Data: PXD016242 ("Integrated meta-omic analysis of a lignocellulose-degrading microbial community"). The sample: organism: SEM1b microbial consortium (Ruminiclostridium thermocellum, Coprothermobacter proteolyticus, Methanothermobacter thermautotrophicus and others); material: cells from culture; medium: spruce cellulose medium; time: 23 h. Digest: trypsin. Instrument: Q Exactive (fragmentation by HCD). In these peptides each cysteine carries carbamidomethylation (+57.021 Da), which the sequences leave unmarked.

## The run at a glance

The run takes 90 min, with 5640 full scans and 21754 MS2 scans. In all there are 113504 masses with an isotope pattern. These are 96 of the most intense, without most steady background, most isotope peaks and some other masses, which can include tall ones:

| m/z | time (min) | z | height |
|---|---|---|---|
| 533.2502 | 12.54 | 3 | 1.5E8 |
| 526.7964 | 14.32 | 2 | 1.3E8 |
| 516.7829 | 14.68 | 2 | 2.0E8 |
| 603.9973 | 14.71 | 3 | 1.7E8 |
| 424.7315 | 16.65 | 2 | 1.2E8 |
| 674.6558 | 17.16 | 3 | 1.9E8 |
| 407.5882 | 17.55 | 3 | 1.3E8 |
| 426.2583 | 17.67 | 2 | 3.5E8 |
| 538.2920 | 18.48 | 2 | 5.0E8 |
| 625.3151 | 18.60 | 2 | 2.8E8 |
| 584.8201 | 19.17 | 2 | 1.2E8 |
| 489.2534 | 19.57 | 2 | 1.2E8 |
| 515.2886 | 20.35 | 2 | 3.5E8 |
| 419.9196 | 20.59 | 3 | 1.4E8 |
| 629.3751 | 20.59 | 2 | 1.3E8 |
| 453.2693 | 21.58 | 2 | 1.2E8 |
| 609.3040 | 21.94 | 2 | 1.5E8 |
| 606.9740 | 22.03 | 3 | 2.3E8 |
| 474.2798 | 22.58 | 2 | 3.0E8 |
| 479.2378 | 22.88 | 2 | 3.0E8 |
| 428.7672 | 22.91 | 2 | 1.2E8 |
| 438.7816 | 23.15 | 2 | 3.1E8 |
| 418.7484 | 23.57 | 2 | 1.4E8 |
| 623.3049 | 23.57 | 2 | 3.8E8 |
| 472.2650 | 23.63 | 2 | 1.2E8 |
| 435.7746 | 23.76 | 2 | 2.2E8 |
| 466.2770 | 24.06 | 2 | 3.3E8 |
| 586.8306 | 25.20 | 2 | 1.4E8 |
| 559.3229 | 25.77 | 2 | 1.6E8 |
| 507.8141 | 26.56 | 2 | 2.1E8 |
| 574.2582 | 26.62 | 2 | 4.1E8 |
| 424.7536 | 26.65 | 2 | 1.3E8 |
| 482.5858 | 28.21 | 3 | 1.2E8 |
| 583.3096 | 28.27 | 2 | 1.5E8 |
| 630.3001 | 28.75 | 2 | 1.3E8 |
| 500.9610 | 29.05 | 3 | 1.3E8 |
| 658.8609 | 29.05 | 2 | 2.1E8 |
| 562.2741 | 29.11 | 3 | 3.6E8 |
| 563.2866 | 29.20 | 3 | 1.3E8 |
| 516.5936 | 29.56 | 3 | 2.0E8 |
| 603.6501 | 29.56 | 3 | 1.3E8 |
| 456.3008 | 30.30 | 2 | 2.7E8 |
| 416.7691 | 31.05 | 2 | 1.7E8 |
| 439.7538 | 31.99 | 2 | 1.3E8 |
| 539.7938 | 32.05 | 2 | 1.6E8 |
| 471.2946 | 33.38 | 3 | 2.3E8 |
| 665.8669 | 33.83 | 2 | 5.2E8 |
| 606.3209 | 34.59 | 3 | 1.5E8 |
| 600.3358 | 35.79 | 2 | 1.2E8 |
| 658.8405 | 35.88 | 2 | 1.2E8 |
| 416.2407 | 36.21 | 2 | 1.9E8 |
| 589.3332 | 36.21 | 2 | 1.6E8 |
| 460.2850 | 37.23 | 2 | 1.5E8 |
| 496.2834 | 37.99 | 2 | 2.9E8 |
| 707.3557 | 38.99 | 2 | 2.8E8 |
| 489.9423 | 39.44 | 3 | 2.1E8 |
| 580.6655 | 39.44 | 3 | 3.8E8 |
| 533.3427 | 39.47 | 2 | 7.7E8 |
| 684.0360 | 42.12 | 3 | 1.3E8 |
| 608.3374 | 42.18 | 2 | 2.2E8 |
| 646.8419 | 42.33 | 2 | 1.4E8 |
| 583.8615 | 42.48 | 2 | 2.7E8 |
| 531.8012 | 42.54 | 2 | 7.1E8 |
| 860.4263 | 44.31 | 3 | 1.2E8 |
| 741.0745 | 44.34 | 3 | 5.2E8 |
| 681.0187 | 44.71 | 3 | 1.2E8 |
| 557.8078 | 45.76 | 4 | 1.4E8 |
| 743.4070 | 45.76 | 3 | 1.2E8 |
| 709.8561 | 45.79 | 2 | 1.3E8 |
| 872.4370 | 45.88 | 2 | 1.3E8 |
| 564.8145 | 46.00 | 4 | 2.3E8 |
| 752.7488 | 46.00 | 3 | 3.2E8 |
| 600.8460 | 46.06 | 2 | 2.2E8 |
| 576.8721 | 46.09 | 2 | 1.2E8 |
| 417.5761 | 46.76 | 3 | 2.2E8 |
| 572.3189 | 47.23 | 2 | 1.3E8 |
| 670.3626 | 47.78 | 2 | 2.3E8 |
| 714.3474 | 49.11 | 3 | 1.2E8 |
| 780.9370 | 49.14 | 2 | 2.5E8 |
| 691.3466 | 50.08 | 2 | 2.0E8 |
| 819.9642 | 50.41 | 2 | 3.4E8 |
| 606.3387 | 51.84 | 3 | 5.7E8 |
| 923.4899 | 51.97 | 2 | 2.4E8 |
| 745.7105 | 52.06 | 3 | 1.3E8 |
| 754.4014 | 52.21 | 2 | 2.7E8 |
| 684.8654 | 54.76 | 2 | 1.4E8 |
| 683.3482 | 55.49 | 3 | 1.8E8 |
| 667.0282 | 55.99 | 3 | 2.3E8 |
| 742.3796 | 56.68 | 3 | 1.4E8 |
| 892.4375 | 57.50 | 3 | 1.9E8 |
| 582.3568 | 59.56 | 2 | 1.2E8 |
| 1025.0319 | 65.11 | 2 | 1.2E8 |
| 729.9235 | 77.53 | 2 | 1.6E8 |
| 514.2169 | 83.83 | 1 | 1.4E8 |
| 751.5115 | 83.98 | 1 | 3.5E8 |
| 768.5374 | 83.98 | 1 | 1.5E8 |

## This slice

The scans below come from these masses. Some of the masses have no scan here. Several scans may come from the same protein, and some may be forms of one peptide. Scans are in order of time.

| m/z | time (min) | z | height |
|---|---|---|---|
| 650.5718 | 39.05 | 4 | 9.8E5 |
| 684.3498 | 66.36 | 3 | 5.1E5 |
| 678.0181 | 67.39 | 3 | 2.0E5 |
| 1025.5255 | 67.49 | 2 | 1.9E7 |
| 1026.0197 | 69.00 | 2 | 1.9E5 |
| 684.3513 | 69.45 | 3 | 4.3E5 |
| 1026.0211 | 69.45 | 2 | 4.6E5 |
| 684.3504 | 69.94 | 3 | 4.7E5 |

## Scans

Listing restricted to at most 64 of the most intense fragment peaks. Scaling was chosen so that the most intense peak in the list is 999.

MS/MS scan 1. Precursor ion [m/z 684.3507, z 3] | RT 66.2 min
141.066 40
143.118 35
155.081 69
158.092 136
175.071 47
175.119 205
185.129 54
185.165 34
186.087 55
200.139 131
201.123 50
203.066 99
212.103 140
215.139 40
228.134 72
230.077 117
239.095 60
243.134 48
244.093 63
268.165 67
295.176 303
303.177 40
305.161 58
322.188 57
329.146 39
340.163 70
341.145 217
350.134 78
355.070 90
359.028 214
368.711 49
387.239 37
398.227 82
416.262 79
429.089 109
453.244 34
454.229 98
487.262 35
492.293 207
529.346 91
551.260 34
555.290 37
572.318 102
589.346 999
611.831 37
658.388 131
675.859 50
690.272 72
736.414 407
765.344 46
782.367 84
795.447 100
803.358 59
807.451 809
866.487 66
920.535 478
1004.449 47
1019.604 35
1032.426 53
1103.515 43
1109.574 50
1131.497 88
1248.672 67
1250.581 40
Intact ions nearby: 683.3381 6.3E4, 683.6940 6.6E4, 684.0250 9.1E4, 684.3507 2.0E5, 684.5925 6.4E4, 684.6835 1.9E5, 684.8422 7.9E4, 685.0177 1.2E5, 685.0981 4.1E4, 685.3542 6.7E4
Proposed peptides: {"SDFPNQ[Deamidated]IN[Deamidated]NVLAFPGIFR": "25%", "SDFPN[Deamidated]QIN[Deamidated]NVLAFPGIFR": "25%", "SDFPNQ[Deamidated]INN[Deamidated]VLAFPGIFR": "20%", "SDFPN[Deamidated]QINN[Deamidated]VLAFPGIFR": "20%"}
These differ only in where the modification sits.
Fragment annotation (first sequence): 155.081 -> int(PG); 158.092 -> y1-NH3; 175.071 -> a2; 175.119 -> y1; 185.129 -> int(LA); 203.066 -> b2; 212.103 -> int(PN); 215.139 -> int(Q[Deamidated]I-CO); 230.077 -> int(N[Deamidated]N); 243.134 -> int(Q[Deamidated]I); 244.093 -> int(NQ[Deamidated]); 268.165 -> int(PGI); 295.176 -> y5^2; 305.161 -> y2-NH3; 322.188 -> y2; 329.146 -> int(N[Deamidated]NV); 341.145 -> int(PNQ[Deamidated]); 350.134 -> b3; 368.711 -> y6^2; 454.229 -> int(PNQ[Deamidated]I); 492.293 -> y4; 572.318 -> y5-NH3; 589.346 -> y5; 690.272 -> b6; 736.414 -> y6; 803.358 -> b7; 807.451 -> y7; 920.535 -> y8; 1019.604 -> y9; 1032.426 -> b9; 1131.497 -> b10; 1248.672 -> y11

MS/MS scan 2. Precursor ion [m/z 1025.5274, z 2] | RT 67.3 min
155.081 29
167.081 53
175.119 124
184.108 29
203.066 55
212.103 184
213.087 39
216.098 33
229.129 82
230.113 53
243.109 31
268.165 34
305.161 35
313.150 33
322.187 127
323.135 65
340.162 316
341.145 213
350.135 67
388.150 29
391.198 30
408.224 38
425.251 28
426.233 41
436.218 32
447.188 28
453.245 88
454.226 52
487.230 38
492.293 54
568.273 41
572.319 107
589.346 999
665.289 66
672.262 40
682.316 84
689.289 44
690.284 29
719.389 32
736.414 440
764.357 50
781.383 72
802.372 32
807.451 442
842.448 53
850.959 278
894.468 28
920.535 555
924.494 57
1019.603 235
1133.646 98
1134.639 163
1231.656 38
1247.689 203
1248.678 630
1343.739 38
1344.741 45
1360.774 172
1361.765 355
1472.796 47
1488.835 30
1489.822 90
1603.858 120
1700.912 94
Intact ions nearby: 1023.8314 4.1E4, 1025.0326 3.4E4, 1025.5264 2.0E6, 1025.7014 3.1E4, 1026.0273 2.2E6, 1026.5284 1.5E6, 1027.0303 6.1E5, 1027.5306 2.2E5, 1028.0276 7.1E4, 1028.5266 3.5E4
Proposed peptides: {"SDFPNQINN[Deamidated]VLAFPGIFR": "70%", "SDFPNQIN[Deamidated]NVLAFPGIFR": "25%"}
These differ only in where the modification sits.
Fragment annotation (first sequence): 155.081 -> int(PG); 175.119 -> y1; 184.108 -> int(PN-CO); 203.066 -> b2; 212.103 -> int(PN); 243.109 -> int(NQ); 268.165 -> int(PGI); 305.161 -> y2-NH3; 322.187 -> y2; 340.162 -> int(PNQ); 350.135 -> b3; 447.188 -> b4; 453.245 -> int(PNQI); 487.230 -> int(FPNQ); 492.293 -> y4; 572.319 -> y5-NH3; 589.346 -> y5; 672.262 -> b6-NH3; 682.316 -> int(PNQINN[Deamidated]); 689.289 -> b6; 719.389 -> y6-NH3; 736.414 -> y6; 802.372 -> b7; 807.451 -> y7; 842.448 -> y15-NH3^2; 850.959 -> y15^2; 920.535 -> y8; 924.494 -> y16^2; 1019.603 -> y9; 1134.639 -> y10; 1231.656 -> y11-NH3; 1248.678 -> y11; 1344.741 -> y12-NH3; 1361.765 -> y12; 1472.796 -> y13-NH3; 1489.822 -> y13; 1603.858 -> y14; 1700.912 -> y15

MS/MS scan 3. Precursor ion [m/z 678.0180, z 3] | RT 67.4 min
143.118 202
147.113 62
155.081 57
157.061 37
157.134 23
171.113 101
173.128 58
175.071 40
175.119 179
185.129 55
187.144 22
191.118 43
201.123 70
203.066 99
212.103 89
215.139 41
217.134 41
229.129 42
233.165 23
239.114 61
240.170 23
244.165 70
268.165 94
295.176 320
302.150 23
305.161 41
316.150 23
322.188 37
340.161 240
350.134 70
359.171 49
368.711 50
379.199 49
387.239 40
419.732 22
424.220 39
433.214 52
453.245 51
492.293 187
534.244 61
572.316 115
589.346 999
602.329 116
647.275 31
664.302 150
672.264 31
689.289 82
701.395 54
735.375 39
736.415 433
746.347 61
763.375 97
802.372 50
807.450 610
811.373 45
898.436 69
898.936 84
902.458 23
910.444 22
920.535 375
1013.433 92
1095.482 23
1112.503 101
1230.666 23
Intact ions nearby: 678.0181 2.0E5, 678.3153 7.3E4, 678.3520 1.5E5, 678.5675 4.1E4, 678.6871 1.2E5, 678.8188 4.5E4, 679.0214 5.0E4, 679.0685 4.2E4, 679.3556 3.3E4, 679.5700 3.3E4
Proposed peptides: {"SDFPNQIN[Ammonia-loss]NVLAFPGIFR": "35%", "SDFPNQINN[Ammonia-loss]VLAFPGIFR": "35%"}
These differ only in where the modification sits.
Fragment annotation (first sequence): 143.118 -> int(GI-CO); 155.081 -> int(PG); 157.134 -> int(LA-CO); 171.113 -> int(GI); 175.071 -> a2; 175.119 -> y1; 185.129 -> int(LA); 203.066 -> b2; 212.103 -> int(PN); 268.165 -> int(PGI); 295.176 -> y5^2; 302.150 -> int(FPG); 305.161 -> y2-NH3; 322.188 -> y2; 340.161 -> int(PNQ); 350.134 -> b3; 359.171 -> int(FPN); 368.711 -> y6^2; 424.220 -> int(IN[Ammonia-loss]NV); 453.245 -> int(PNQI); 492.293 -> y4; 572.316 -> y5-NH3; 589.346 -> y5; 664.302 -> int(PNQIN[Ammonia-loss]N); 672.264 -> b6-NH3; 689.289 -> b6; 736.415 -> y6; 802.372 -> b7; 807.450 -> y7; 920.535 -> y8; 1013.433 -> b9; 1095.482 -> b10-NH3; 1112.503 -> b10; 1230.666 -> y11

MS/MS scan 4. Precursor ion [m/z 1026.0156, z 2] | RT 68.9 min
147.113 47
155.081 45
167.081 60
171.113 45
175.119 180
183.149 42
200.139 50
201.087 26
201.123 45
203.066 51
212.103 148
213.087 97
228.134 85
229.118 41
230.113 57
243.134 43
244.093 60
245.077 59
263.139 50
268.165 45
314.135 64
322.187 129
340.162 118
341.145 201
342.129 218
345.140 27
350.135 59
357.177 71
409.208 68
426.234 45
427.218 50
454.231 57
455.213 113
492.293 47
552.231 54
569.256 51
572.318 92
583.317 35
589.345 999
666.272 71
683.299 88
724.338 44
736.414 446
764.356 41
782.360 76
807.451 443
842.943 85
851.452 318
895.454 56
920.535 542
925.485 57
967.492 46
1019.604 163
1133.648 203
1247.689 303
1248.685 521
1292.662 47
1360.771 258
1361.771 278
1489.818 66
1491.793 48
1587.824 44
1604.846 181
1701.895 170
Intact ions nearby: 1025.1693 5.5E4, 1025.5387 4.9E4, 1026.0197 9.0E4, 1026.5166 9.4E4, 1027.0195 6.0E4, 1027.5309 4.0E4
Proposed peptides: {"SDFPN[Deamidated]Q[Deamidated]INNVLAFPGIFR": "80%", "SDFPN[Deamidated]QIN[Deamidated]NVLAFPGIFR": "15%"}
These differ only in where the modification sits.
Fragment annotation (first sequence): 155.081 -> int(PG); 171.113 -> int(GI); 175.119 -> y1; 200.139 -> int(IN-CO); 203.066 -> b2; 213.087 -> int(PN[Deamidated]); 228.134 -> int(IN); 243.134 -> int(Q[Deamidated]I); 245.077 -> int(N[Deamidated]Q[Deamidated]); 268.165 -> int(PGI); 322.187 -> y2; 342.129 -> int(PN[Deamidated]Q[Deamidated]); 350.135 -> b3; 357.177 -> int(Q[Deamidated]IN); 455.213 -> int(PN[Deamidated]Q[Deamidated]I); 492.293 -> y4; 569.256 -> int(PN[Deamidated]Q[Deamidated]IN); 572.318 -> y5-NH3; 589.345 -> y5; 683.299 -> int(PN[Deamidated]Q[Deamidated]INN); 736.414 -> y6; 807.451 -> y7; 842.943 -> y15-NH3^2; 851.452 -> y15^2; 920.535 -> y8; 1019.604 -> y9; 1133.648 -> y10; 1247.689 -> y11; 1360.771 -> y12; 1361.771 -> y12 iso1; 1489.818 -> y13; 1587.824 -> y14-NH3; 1604.846 -> y14; 1701.895 -> y15

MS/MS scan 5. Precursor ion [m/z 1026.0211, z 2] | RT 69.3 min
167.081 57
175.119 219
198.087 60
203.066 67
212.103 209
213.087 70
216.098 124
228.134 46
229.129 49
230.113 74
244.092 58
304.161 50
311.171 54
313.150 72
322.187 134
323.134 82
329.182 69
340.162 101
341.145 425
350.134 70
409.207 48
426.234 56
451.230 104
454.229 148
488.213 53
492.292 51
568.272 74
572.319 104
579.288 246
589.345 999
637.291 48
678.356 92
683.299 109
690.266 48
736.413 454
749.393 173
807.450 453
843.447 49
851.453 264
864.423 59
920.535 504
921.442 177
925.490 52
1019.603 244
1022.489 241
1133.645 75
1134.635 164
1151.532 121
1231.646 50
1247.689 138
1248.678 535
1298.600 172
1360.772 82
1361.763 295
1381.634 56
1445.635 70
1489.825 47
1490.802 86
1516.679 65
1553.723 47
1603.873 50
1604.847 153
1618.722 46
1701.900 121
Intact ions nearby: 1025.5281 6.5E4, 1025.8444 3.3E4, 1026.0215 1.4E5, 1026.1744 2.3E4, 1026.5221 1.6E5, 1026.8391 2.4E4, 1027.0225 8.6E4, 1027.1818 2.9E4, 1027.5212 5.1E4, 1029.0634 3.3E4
Proposed peptides: {"SDFPNQ[Deamidated]INN[Deamidated]VLAFPGIFR": "50%", "SDFPN[Deamidated]QINN[Deamidated]VLAFPGIFR": "25%", "SDFPNQ[Deamidated]IN[Deamidated]NVLAFPGIFR": "15%", "SDFPN[Deamidated]QIN[Deamidated]NVLAFPGIFR": "10%"}
These differ only in where the modification sits.
Fragment annotation (first sequence): 175.119 -> y1; 203.066 -> b2; 212.103 -> int(PN); 216.098 -> int(NQ[Deamidated]-CO); 228.134 -> int(IN); 244.092 -> int(NQ[Deamidated]); 322.187 -> y2; 341.145 -> int(PNQ[Deamidated]); 350.134 -> b3; 454.229 -> int(PNQ[Deamidated]I); 488.213 -> int(FPNQ[Deamidated]); 492.292 -> y4; 568.272 -> int(PNQ[Deamidated]IN); 572.319 -> y5-NH3; 589.345 -> y5; 683.299 -> int(PNQ[Deamidated]INN[Deamidated]); 690.266 -> b6; 736.413 -> y6; 807.450 -> y7; 851.453 -> y15^2; 920.535 -> y8; 1019.603 -> y9; 1134.635 -> y10; 1231.646 -> y11-NH3; 1248.678 -> y11; 1298.600 -> b12-NH3; 1361.763 -> y12; 1490.802 -> y13; 1604.847 -> y14; 1701.900 -> y15

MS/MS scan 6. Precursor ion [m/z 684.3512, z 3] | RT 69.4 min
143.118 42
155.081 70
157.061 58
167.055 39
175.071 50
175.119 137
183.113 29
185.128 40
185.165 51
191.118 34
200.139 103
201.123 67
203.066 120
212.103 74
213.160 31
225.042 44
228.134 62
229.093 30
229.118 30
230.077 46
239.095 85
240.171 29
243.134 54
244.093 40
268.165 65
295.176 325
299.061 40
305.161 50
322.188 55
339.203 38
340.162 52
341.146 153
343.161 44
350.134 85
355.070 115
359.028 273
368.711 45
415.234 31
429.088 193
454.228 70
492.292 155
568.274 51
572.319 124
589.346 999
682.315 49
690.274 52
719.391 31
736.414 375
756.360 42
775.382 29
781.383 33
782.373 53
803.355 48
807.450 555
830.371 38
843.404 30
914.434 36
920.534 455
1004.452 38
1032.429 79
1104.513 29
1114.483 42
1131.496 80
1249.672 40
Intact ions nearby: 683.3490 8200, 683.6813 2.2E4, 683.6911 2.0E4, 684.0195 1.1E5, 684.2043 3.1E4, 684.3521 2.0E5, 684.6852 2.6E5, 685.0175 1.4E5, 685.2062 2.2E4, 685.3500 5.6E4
Proposed peptides: {"SDFPNQ[Deamidated]IN[Deamidated]NVLAFPGIFR": "35%", "SDFPN[Deamidated]QIN[Deamidated]NVLAFPGIFR": "30%", "SDFPNQ[Deamidated]INN[Deamidated]VLAFPGIFR": "15%", "SDFPN[Deamidated]QINN[Deamidated]VLAFPGIFR": "15%"}
These differ only in where the modification sits.
Fragment annotation (first sequence): 155.081 -> int(PG); 175.071 -> a2; 175.119 -> y1; 185.128 -> int(LA); 185.165 -> int(VL-CO); 201.123 -> int(IN[Deamidated]-CO); 203.066 -> b2; 212.103 -> int(PN); 213.160 -> int(VL); 229.118 -> int(IN[Deamidated]); 230.077 -> int(N[Deamidated]N); 243.134 -> int(Q[Deamidated]I); 244.093 -> int(NQ[Deamidated]); 268.165 -> int(PGI); 295.176 -> y5^2; 305.161 -> y2-NH3; 322.188 -> y2; 341.146 -> int(PNQ[Deamidated]); 343.161 -> int(IN[Deamidated]N); 350.134 -> b3; 368.711 -> y6^2; 415.234 -> int(FPGI); 454.228 -> int(PNQ[Deamidated]I); 492.292 -> y4; 572.319 -> y5-NH3; 589.346 -> y5; 690.274 -> b6; 719.391 -> y6-NH3; 736.414 -> y6; 803.355 -> b7; 807.450 -> y7; 920.534 -> y8; 1032.429 -> b9; 1131.496 -> b10

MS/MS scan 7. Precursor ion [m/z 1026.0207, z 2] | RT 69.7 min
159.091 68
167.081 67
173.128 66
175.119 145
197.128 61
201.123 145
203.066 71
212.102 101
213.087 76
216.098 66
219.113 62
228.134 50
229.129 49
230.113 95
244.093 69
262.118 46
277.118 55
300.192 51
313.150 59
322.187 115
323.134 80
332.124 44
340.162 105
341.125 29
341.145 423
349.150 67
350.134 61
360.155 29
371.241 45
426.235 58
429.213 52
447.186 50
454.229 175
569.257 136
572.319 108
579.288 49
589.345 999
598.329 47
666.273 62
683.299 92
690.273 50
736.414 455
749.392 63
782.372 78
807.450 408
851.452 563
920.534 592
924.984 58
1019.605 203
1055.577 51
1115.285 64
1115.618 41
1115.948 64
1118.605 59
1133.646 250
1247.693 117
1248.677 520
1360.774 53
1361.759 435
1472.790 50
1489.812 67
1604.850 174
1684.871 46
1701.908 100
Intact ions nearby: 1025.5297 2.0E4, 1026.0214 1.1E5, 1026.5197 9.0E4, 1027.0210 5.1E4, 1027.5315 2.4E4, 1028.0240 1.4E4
Proposed peptides: {"SDFPN[Deamidated]QIN[Deamidated]NVLAFPGIFR": "85%", "SDFPNQ[Deamidated]IN[Deamidated]NVLAFPGIFR": "10%"}
These differ only in where the modification sits.
Fragment annotation (first sequence): 175.119 -> y1; 203.066 -> b2; 213.087 -> int(PN[Deamidated]); 216.098 -> int(N[Deamidated]Q-CO); 219.113 -> int(AF); 244.093 -> int(N[Deamidated]Q); 322.187 -> y2; 332.124 -> b3-H2O; 341.145 -> int(PN[Deamidated]Q); 350.134 -> b3; 360.155 -> int(DFP); 447.186 -> b4; 454.229 -> int(PN[Deamidated]QI); 569.257 -> int(PN[Deamidated]QIN[Deamidated]); 572.319 -> y5-NH3; 589.345 -> y5; 683.299 -> int(PN[Deamidated]QIN[Deamidated]N); 690.273 -> b6; 736.414 -> y6; 807.450 -> y7; 851.452 -> y15^2; 920.534 -> y8; 924.984 -> y16^2; 1019.605 -> y9; 1133.646 -> y10; 1248.677 -> y11; 1361.759 -> y12; 1472.790 -> y13-NH3; 1489.812 -> y13; 1604.850 -> y14; 1684.871 -> y15-NH3; 1701.908 -> y15

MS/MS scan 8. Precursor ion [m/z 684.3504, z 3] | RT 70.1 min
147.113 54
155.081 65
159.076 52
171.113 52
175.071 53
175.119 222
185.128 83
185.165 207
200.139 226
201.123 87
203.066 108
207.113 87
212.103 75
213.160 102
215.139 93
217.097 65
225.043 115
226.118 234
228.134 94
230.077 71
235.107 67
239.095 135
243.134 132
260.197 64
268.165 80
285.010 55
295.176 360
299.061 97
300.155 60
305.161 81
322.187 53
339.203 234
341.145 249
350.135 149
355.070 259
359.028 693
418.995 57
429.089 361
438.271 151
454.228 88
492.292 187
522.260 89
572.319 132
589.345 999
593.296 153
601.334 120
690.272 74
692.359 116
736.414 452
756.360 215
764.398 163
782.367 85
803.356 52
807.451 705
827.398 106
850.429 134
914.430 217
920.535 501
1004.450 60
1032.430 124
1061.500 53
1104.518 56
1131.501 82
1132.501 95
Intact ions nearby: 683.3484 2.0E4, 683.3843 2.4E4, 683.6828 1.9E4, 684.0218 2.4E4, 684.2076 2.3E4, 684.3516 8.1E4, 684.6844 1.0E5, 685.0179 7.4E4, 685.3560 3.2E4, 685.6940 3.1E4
Proposed peptides: {"SDFPNQ[Deamidated]IN[Deamidated]NVLAFPGIFR": "25%", "SDFPNQ[Deamidated]INN[Deamidated]VLAFPGIFR": "25%", "SDFPN[Deamidated]QIN[Deamidated]NVLAFPGIFR": "25%", "SDFPN[Deamidated]QINN[Deamidated]VLAFPGIFR": "25%"}
These differ only in where the modification sits.
Fragment annotation (first sequence): 155.081 -> int(PG); 171.113 -> int(GI); 175.071 -> a2; 175.119 -> y1; 185.128 -> int(LA); 185.165 -> int(VL-CO); 203.066 -> b2; 212.103 -> int(PN); 213.160 -> int(VL); 215.139 -> int(Q[Deamidated]I-CO); 230.077 -> int(N[Deamidated]N); 243.134 -> int(Q[Deamidated]I); 268.165 -> int(PGI); 295.176 -> y5^2; 305.161 -> y2-NH3; 322.187 -> y2; 341.145 -> int(PNQ[Deamidated]); 350.135 -> b3; 454.228 -> int(PNQ[Deamidated]I); 492.292 -> y4; 572.319 -> y5-NH3; 589.345 -> y5; 690.272 -> b6; 736.414 -> y6; 803.356 -> b7; 807.451 -> y7; 920.535 -> y8; 1032.430 -> b9; 1131.501 -> b10; 1132.501 -> b10 iso1

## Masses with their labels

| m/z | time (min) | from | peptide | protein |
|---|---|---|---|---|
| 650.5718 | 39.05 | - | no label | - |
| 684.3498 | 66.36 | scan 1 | SDFPNQ[Deamidated]IN[Deamidated]NVLAFPGIFR (site uncertain) | Malic protein NAD-binding protein (A3DCA3) |
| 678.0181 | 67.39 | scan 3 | SDFPNQIN[Ammonia-loss]NVLAFPGIFR (only a guess) | Malic protein NAD-binding protein (A3DCA3), if the peptide is right |
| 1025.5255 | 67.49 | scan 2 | SDFPNQINN[Deamidated]VLAFPGIFR (site uncertain) | Malic protein NAD-binding protein (A3DCA3) |
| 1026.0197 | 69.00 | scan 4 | SDFPN[Deamidated]Q[Deamidated]INNVLAFPGIFR (site uncertain) | Malic protein NAD-binding protein (A3DCA3) |
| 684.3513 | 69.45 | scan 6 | SDFPNQ[Deamidated]IN[Deamidated]NVLAFPGIFR (site uncertain) | Malic protein NAD-binding protein (A3DCA3) |
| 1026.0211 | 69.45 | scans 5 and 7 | SDFPN[Deamidated]QIN[Deamidated]NVLAFPGIFR (site uncertain) | Malic protein NAD-binding protein (A3DCA3) |
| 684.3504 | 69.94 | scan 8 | SDFPNQ[Deamidated]IN[Deamidated]NVLAFPGIFR (site uncertain) | Malic protein NAD-binding protein (A3DCA3) |